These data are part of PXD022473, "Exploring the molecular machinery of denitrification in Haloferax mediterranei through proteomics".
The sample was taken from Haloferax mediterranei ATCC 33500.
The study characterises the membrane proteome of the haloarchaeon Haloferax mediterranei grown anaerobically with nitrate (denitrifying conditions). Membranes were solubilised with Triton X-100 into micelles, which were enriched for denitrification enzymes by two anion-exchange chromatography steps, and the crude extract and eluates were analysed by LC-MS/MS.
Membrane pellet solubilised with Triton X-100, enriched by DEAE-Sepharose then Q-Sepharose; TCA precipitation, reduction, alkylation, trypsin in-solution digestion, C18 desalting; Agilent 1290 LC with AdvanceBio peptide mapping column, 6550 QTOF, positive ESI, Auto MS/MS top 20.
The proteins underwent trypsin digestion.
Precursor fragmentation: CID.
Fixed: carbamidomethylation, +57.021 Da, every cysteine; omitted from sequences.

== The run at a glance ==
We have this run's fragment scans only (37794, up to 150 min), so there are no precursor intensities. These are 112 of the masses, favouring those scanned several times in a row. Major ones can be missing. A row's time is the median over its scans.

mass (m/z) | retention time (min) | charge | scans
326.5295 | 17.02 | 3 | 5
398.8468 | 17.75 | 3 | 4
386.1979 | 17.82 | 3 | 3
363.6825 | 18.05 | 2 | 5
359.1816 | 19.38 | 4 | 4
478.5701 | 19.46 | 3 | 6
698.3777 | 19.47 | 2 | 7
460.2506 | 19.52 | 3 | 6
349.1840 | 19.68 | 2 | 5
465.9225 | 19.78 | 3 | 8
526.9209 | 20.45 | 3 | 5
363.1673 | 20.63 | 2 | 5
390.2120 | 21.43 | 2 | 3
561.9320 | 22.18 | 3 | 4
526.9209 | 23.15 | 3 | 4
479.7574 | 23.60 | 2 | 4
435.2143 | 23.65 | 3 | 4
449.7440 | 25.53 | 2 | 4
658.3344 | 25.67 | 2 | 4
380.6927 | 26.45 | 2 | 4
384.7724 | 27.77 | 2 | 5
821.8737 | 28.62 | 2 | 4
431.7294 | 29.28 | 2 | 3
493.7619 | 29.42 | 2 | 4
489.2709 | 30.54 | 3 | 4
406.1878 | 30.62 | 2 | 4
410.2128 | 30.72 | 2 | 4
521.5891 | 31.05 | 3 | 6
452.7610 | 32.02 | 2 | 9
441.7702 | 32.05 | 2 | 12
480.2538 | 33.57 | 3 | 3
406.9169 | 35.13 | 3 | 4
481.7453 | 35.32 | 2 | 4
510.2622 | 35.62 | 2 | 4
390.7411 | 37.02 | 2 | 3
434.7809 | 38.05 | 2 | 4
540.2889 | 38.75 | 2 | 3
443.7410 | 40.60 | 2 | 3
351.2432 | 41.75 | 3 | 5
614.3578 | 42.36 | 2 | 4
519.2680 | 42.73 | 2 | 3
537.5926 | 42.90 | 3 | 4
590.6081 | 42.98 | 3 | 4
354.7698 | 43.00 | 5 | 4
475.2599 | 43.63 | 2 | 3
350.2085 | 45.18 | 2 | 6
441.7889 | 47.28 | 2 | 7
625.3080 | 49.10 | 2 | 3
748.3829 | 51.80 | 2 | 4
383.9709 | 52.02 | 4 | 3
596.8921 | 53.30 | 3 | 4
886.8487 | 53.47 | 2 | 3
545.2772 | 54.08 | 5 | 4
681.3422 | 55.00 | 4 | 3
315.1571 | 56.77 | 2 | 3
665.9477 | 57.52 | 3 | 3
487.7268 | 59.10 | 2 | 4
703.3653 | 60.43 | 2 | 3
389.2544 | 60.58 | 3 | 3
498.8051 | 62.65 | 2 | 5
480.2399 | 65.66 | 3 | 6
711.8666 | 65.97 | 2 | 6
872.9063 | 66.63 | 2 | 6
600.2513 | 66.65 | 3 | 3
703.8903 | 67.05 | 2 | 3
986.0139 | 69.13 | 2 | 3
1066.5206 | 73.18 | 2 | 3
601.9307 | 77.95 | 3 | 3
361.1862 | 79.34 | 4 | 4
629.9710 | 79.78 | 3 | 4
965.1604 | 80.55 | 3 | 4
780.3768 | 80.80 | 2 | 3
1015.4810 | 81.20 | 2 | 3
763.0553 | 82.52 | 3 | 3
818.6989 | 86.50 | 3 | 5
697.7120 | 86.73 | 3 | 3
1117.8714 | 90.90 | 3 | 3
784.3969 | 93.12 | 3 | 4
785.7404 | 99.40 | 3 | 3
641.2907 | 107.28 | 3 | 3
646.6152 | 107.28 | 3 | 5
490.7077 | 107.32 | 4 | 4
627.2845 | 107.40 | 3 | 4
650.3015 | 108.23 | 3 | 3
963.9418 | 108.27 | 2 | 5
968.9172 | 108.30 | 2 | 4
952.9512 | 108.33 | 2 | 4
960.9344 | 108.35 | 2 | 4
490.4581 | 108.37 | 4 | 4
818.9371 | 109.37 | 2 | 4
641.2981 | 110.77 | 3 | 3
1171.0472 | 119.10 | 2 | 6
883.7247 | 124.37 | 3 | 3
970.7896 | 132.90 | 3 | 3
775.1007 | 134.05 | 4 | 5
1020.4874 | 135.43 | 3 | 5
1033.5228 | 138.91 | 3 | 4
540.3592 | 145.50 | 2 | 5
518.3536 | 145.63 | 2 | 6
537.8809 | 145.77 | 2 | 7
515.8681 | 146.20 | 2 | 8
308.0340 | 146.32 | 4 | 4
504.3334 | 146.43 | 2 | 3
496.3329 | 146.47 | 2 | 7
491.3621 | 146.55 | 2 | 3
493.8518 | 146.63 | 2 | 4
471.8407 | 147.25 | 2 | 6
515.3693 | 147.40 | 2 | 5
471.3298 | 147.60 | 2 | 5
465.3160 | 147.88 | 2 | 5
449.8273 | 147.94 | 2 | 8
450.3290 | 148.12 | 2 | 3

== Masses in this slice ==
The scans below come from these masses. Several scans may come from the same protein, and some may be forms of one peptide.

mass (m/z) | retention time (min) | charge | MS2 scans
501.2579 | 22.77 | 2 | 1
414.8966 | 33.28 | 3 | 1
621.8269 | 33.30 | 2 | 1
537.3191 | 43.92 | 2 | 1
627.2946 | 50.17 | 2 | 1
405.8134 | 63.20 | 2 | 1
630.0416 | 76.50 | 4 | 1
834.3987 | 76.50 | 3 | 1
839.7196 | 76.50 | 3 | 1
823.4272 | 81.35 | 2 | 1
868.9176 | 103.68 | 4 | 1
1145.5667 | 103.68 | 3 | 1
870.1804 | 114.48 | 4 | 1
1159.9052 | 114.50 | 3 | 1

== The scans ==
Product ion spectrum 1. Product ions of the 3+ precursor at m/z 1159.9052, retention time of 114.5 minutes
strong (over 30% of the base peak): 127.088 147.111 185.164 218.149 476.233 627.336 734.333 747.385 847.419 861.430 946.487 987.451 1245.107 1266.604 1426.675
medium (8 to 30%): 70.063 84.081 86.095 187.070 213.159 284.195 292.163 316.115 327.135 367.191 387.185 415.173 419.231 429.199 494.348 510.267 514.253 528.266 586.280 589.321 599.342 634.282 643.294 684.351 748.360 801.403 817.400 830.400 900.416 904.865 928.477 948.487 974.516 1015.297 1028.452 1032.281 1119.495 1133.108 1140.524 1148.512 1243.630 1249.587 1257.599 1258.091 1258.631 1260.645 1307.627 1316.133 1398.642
Plausible peptides:
#1 IVADEVGYVPLSEDTQQEMLDK(carb)LNSAIEEAK	0.85
Source protein: Phosphate ABC transporter periplasmic substrate-binding protein (pstS2, I3R759)
Annotation: 70.063 (immonium P), 84.081 (immonium K-17), 86.095 (immonium L/I), 147.111 (y1), 185.164 (a2), 187.070 (int(AD)), 213.159 (b2), 218.149 (y2), 284.195 (b3), 316.115 (int(ADE)), 476.233 (y4), 528.266 (b5), 589.321 (y5), 627.336 (b6), 643.294 (int(PLSEDT)), 684.351 (b7), 747.385 (y7), 817.400 (y14^2), 847.419 (b8), 861.430 (y8), 928.477 (b9-18), 946.487 (b9), 974.516 (y9), 1243.630 (y11-17), 1257.599 (y22-18^2), 1258.091 (y22-17^2), 1260.645 (y11), 1266.604 (y22^2), 1307.627 (y23-17^2), 1316.133 (y23^2)

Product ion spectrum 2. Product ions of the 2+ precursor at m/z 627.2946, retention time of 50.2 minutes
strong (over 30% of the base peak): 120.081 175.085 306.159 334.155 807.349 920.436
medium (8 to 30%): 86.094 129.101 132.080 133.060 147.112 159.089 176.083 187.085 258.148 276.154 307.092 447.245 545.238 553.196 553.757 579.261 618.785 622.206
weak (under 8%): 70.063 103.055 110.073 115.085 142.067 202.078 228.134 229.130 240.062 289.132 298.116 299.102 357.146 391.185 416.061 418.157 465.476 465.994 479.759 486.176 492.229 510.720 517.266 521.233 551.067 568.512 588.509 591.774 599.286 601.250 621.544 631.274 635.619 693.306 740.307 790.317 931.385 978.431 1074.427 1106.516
Plausible peptides:
#1 FWLNNSTDEK	0.99
Source protein: Phosphate ABC transporter periplasmic substrate-binding protein (pstS2, I3R759)
Annotation: 86.094 (immonium L/I), 120.081 (immonium F), 129.101 (y1-18), 147.112 (y1), 159.089 (immonium W), 228.134 (int(LN)), 258.148 (y2-18), 276.154 (y2), 306.159 (a2), 334.155 (b2), 391.185 (y3), 418.157 (int(NSTD)), 447.245 (b3), 492.229 (y4), 545.238 (y9-17^2), 553.757 (y9^2), 579.261 (y5), 618.785 (p-17^2), 693.306 (y6), 790.317 (y7-17), 807.349 (y7), 920.436 (y8), 978.431 (b8), 1106.516 (y9)

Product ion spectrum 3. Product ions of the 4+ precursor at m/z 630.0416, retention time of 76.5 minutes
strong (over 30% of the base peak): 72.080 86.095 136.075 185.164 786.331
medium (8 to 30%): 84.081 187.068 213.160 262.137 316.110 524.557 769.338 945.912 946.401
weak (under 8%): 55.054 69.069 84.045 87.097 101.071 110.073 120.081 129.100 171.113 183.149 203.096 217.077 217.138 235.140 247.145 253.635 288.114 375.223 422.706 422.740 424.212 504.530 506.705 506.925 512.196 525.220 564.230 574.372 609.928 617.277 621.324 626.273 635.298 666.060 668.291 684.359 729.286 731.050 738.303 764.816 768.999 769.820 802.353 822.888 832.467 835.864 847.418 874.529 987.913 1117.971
Plausible peptides:
#1 IVADEVGYVPLSEDTQQEMLDK with a calcium ion in place of two protons (+37.947 Da); the site is not settled	0.40
Source protein: Phosphate ABC transporter periplasmic substrate-binding protein (pstS2, I3R759), if the peptide is right
Annotation: 72.080 (immonium V), 84.045 (immonium E-18), 84.081 (immonium K-17), 86.095 (immonium L/I), 101.071 (immonium Q), 136.075 (immonium Y), 171.113 (int(VA)), 185.164 (a2), 213.160 (b2), 253.635 (y4^2), 262.137 (y2), 375.223 (y3), 635.298 (y5), 684.359 (b7), 729.286 (y12-17^2), 786.331 (y13^2), 835.864 (y14^2), 847.418 (b8), 945.912 (y16^2)

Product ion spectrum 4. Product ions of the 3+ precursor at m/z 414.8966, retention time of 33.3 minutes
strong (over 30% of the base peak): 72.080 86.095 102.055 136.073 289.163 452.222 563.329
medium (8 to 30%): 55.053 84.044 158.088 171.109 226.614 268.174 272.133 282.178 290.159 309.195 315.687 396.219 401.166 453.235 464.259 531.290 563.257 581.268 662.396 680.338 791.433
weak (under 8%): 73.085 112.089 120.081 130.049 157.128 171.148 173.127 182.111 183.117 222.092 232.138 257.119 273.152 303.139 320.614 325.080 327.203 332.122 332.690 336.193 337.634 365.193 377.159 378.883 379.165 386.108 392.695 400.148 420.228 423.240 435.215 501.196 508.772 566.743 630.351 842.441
Plausible peptides:
#1 LNHVVVEYGGR	0.90
Source protein: Right-handed parallel beta-helix repeat-containing protein (HFX_6067, I3RAD4)
Annotation: 72.080 (immonium V), 73.085 (immonium V isotope), 84.044 (immonium E-18), 86.095 (immonium L/I), 102.055 (immonium E), 136.073 (immonium Y), 226.614 (y4^2), 232.138 (y2), 272.133 (y3-17), 289.163 (y3), 365.193 (b3), 396.219 (b7^2), 452.222 (y4), 464.259 (b4), 563.257 (y5-18), 563.329 (b5), 581.268 (y5), 662.396 (b6), 680.338 (y6), 791.433 (b7)

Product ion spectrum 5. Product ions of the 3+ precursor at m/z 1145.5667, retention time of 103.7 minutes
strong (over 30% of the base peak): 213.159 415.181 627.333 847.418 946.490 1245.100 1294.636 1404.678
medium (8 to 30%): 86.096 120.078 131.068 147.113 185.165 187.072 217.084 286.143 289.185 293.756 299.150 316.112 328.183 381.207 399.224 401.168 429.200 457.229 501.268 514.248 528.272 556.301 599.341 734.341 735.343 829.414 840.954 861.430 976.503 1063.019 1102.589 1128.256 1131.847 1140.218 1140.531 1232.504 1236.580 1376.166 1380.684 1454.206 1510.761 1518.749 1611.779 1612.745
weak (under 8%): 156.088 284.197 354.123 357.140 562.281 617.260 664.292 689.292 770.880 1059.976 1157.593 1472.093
Compared with scan 1, this peptide measures about 43.02 Da lighter. Recurring here: scan 1's b2, b3, b5, b6, b8, b9, y1 and y8. Shifted by that mass, divided by the ion's charge: that scan's y22^2 to 1245.100, y23^2 to 1294.636.
Plausible peptides:
#1 IVADEVGYVPLSEDTQQEMLDKLNSAIEEAK	0.90
Source protein: Phosphate ABC transporter periplasmic substrate-binding protein (pstS2, I3R759)
Annotation: 86.096 (immonium L/I), 147.113 (y1), 185.165 (a2), 187.072 (int(AD)), 213.159 (b2), 284.197 (b3), 316.112 (int(ADE)), 381.207 (b4-18), 399.224 (b4), 401.168 (int(DEVG)), 415.181 (int(VADE)), 528.272 (b5), 599.341 (a6), 627.333 (b6), 829.414 (b8-18), 847.418 (b8), 861.430 (y8), 946.490 (b9), 1102.589 (y10), 1236.580 (y22-17^2), 1245.100 (y22^2), 1294.636 (y23^2), 1376.166 (y24^2), 1404.678 (y25^2), 1454.206 (y26^2), 1518.749 (y27^2), 1611.779 (y29^2)

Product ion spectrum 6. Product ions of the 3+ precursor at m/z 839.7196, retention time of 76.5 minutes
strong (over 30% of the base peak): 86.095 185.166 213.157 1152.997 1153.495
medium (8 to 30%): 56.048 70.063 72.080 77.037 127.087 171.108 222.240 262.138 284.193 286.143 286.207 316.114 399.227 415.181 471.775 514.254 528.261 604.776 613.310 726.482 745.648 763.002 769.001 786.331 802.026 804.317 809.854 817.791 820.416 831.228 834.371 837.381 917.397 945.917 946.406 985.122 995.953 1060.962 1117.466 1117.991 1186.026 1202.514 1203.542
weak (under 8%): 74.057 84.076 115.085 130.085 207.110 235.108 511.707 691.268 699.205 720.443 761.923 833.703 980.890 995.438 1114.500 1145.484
Plausible peptides:
#1 IVADEVGYVPLSEDTQQEMLDK + a calcium ion in place of two protons (+37.947 Da) (site open)	0.40
Source protein: Phosphate ABC transporter periplasmic substrate-binding protein (pstS2, I3R759), if the peptide is right
Annotation: 70.063 (immonium P), 72.080 (immonium V), 86.095 (immonium L/I), 130.085 (y1-17), 185.166 (a2), 213.157 (b2), 262.138 (y2), 284.193 (b3), 316.114 (int(ADE)), 399.227 (b4), 415.181 (int(VADE)), 528.261 (b5), 786.331 (y13^2), 833.703 (p-18^3), 917.397 (y15^2), 945.917 (y16^2), 995.438 (y17^2), 1117.466 (y19^2), 1152.997 (y20^2), 1153.495 (y20^2 isotope), 1202.514 (y21^2)

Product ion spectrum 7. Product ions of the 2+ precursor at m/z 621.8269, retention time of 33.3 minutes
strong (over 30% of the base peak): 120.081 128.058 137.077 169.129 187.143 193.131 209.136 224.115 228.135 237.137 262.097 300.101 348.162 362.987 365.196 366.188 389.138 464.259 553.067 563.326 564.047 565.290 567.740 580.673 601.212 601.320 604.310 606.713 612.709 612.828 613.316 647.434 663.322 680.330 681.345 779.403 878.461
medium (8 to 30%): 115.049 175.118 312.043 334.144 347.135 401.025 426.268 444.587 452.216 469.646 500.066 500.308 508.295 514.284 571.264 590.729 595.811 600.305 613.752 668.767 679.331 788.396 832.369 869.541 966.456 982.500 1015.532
Same neutral mass as scan 4, at another charge and at about the same time. The peaks in common include that scan's b3, b4, b5, y4 and y6.
Plausible peptides:
#1 LNHVVVEYGGR	0.90
Source protein: Right-handed parallel beta-helix repeat-containing protein (HFX_6067, I3RAD4)
Annotation: 175.118 (y1), 228.135 (b2), 348.162 (b3-17), 365.196 (b3), 452.216 (y4), 464.259 (b4), 563.326 (b5), 565.290 (y10^2), 612.828 (p-18^2), 613.316 (p-17^2), 680.330 (y6), 779.403 (y7), 878.461 (y8), 1015.532 (y9)

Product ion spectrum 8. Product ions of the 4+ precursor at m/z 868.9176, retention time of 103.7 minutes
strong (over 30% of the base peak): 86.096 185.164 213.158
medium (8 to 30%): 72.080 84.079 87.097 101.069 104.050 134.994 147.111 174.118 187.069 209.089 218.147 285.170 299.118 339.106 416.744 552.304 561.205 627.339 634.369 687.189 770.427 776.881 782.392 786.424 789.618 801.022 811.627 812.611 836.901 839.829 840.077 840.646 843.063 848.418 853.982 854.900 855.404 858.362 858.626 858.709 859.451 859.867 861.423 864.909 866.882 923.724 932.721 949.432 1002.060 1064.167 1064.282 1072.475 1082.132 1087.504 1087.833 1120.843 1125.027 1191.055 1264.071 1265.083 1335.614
Plausible peptides:
#1 IVADEVGYVPLSEDTQQEMLDKLNSAIEEAK with a calcium ion in place of two protons (+37.947 Da) (unlocalised)	0.35
Source protein: Phosphate ABC transporter periplasmic substrate-binding protein (pstS2, I3R759), if the peptide is right
Annotation: 72.080 (immonium V), 84.079 (immonium K-17), 86.096 (immonium L/I), 101.069 (immonium Q), 104.050 (immonium M), 147.111 (y1), 185.164 (a2), 213.158 (b2), 218.147 (y2), 627.339 (b6), 843.063 (y22^3), 861.423 (y8), 949.432 (y25^3), 1087.504 (y29^3), 1087.833 (y29^3 isotope), 1264.071 (y22^2)

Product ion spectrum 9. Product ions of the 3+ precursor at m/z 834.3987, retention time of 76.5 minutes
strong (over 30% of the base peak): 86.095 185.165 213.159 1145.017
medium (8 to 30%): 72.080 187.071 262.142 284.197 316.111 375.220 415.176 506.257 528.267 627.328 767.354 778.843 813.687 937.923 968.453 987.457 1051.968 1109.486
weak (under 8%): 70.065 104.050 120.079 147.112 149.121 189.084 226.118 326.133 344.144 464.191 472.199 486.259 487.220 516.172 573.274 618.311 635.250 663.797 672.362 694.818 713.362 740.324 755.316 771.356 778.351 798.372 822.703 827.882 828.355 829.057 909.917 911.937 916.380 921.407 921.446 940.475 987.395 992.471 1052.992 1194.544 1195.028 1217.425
Relative to scan 5, the neutral mass is about 933.50 Da lighter. Shared peaks include scan 5's b2, b3, b5, b6 and y1. Shifted by that mass, divided by the ion's charge: scan 5's y22^2 to 778.351 (y13^2 here), y23^2 to 827.882 (y14^2 here), y25^2 to 937.923 (y16^2 here), y26^2 to 987.457 (y17^2 here), y29^2 to 1145.017 (y20^2 here).
Plausible peptides:
#1 IVADEVGYVPLSEDTQQEMLDK + a sodium ion in place of a proton (+21.982 Da) (site open)	0.90
Source protein: Phosphate ABC transporter periplasmic substrate-binding protein (pstS2, I3R759)
Annotation: 70.065 (immonium P), 72.080 (immonium V), 86.095 (immonium L/I), 147.112 (y1), 185.165 (a2), 187.071 (int(AD)), 213.159 (b2), 262.142 (y2), 284.197 (b3), 316.111 (int(ADE)), 326.133 (int(DEV-18)), 344.144 (int(DEV)), 375.220 (y3), 506.257 (y4), 528.267 (b5), 627.328 (b6), 778.351 (y13^2), 827.882 (y14^2), 937.923 (y16^2), 987.457 (y17^2), 992.471 (y8), 1051.968 (y18^2), 1109.486 (y19^2), 1145.017 (y20^2), 1194.544 (y21^2)

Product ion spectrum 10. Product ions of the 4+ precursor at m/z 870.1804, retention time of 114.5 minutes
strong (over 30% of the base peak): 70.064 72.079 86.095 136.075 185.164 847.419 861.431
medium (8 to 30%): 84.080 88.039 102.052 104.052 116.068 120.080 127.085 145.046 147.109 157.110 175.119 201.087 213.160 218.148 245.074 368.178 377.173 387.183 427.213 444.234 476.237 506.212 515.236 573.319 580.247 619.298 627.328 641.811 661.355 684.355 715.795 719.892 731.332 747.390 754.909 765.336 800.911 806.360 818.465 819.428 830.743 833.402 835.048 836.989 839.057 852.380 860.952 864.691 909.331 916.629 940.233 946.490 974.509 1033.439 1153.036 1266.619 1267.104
Plausible peptides:
#1 IVADEVGYVPLSEDTQQEMLDK(carb)LNSAIEEAK	0.40
Source protein: Phosphate ABC transporter periplasmic substrate-binding protein (pstS2, I3R759), if the peptide is right
Annotation: 70.064 (immonium P), 72.079 (immonium V), 84.080 (immonium K-17), 86.095 (immonium L/I), 88.039 (immonium D), 104.052 (immonium M), 136.075 (immonium Y), 185.164 (a2), 201.087 (int(EA)), 213.160 (b2), 218.148 (y2), 476.237 (y4), 573.319 (y10^2), 627.328 (b6), 684.355 (b7), 747.390 (y7), 819.428 (a8), 847.419 (b8), 861.431 (y8), 946.490 (b9), 974.509 (y9), 1153.036 (y20-17^2), 1266.619 (y22^2)

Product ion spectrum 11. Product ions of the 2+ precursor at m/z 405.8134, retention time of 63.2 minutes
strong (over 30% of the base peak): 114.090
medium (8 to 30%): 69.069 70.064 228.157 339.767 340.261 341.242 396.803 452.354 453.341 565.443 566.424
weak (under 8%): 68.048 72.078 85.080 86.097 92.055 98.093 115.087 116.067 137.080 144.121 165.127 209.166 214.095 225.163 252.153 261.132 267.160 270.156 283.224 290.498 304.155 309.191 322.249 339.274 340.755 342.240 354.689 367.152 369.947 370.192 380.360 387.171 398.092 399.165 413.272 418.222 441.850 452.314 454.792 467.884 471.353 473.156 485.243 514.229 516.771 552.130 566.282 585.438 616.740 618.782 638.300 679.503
Plausible peptides: no peptide assigned

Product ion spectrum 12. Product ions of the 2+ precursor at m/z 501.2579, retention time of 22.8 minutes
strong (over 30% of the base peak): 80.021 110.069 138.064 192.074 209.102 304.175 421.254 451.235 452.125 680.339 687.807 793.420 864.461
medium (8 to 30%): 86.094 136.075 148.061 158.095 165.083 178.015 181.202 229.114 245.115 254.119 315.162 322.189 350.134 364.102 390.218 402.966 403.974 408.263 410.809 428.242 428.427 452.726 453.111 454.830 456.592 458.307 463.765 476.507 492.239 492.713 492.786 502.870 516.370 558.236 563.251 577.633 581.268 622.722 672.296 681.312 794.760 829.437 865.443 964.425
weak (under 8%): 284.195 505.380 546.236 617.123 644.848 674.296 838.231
Plausible peptides:
#1 HAIVEYGGR	0.90
Source protein: Right-handed parallel beta-helix repeat-containing protein (HFX_6067, I3RAD4)
Annotation: 86.094 (immonium L/I), 110.069 (immonium H), 136.075 (immonium Y), 158.095 (y1-17), 209.102 (b2), 284.195 (int(AIV)), 304.175 (b3-18), 322.189 (b3), 350.134 (int(EYG)), 421.254 (b4), 563.251 (y5-18), 581.268 (y5), 680.339 (y6), 793.420 (y7), 864.461 (y8)

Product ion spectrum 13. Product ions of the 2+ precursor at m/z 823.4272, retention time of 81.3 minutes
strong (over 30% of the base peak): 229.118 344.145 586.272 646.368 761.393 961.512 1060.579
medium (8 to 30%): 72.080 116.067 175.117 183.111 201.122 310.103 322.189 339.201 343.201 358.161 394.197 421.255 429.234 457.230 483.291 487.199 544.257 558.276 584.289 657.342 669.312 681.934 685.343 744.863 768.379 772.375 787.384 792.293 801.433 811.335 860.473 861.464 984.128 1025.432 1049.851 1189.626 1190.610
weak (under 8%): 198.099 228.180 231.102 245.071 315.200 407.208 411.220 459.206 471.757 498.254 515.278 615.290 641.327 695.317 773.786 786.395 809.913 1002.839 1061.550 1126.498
Plausible peptides:
#1 VEDIEVTVDPGAVFR	0.99
Source protein: Right-handed parallel beta-helix repeat-containing protein (HFX_6067, I3RAD4)
Annotation: 72.080 (immonium V), 175.117 (y1), 201.122 (a2), 229.118 (b2), 322.189 (y2), 344.145 (b3), 358.161 (int(EDI)), 421.255 (y3), 429.234 (a4), 457.230 (b4), 558.276 (a5), 586.272 (b5), 646.368 (y6), 657.342 (a6), 685.343 (b6), 761.393 (y7), 768.379 (b7-18), 786.395 (b7), 860.473 (y8), 961.512 (y9), 1060.579 (y10), 1189.626 (y11)

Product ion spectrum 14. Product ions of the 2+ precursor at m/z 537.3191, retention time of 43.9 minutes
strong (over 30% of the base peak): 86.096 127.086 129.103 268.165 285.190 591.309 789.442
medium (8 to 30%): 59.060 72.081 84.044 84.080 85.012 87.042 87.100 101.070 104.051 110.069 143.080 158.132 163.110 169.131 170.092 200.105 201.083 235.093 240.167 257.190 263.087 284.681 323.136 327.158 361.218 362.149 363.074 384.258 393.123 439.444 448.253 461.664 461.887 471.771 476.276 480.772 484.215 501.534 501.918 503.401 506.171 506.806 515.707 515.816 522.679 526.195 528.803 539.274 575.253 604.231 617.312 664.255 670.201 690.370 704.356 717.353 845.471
Plausible peptides:
#1 IK(carb)VVDSTLR	0.90
Source protein: Right-handed parallel beta-helix repeat-containing protein (HFX_6067, I3RAD4)
Annotation: 72.081 (immonium V), 86.096 (immonium L/I), 87.100 (immonium L/I isotope), 268.165 (b2-17), 285.190 (b2), 384.258 (b3), 471.771 (y8-18^2), 476.276 (y4), 480.772 (y8^2), 528.803 (p-17^2), 591.309 (y5), 690.370 (y6), 789.442 (y7)

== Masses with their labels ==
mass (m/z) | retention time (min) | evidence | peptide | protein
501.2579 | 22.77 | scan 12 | HAIVEYGGR | Right-handed parallel beta-helix repeat-containing protein (I3RAD4)
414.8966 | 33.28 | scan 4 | LNHVVVEYGGR | Right-handed parallel beta-helix repeat-containing protein (I3RAD4)
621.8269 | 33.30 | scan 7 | LNHVVVEYGGR | Right-handed parallel beta-helix repeat-containing protein (I3RAD4)
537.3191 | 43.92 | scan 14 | IK(carb)VVDSTLR | Right-handed parallel beta-helix repeat-containing protein (I3RAD4)
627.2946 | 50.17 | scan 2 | FWLNNSTDEK | pstS2
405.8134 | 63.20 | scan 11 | unassigned | -
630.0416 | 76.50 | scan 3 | IVADEVGYVPLSEDTQQEMLDK plus a calcium ion in place of two protons (+37.947 Da), site not determined (only a guess) | pstS2, if the peptide is right
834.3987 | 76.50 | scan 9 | IVADEVGYVPLSEDTQQEMLDK, carrying a sodium ion in place of a proton (+21.982 Da) at an undetermined site | pstS2
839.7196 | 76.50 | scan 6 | IVADEVGYVPLSEDTQQEMLDK, carrying a calcium ion in place of two protons (+37.947 Da) at an undetermined site (only a guess) | pstS2, if the peptide is right
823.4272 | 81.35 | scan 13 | VEDIEVTVDPGAVFR | Right-handed parallel beta-helix repeat-containing protein (I3RAD4)
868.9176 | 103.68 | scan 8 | IVADEVGYVPLSEDTQQEMLDKLNSAIEEAK plus a calcium ion in place of two protons (+37.947 Da), site not determined (only a guess) | pstS2, if the peptide is right
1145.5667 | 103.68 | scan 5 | IVADEVGYVPLSEDTQQEMLDKLNSAIEEAK | pstS2
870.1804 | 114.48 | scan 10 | IVADEVGYVPLSEDTQQEMLDK(carb)LNSAIEEAK (only a guess) | pstS2, if the peptide is right
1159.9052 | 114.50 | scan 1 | IVADEVGYVPLSEDTQQEMLDK(carb)LNSAIEEAK | pstS2

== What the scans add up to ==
- Scans 1, 2, 5 and 9: 3 peptides of Phosphate ABC transporter periplasmic substrate-binding protein (pstS2, I3R759). These scans cover residues 304-344 of its 344 residues. Scans 3, 6, 8 and 10 may belong here too.
- Scans 4, 7, 12, 13 and 14: 4 peptides of Right-handed parallel beta-helix repeat-containing protein (HFX_6067, I3RAD4). These scans cover residues 157-167, 280-294, 348-356 and 369-377 of its 414 residues.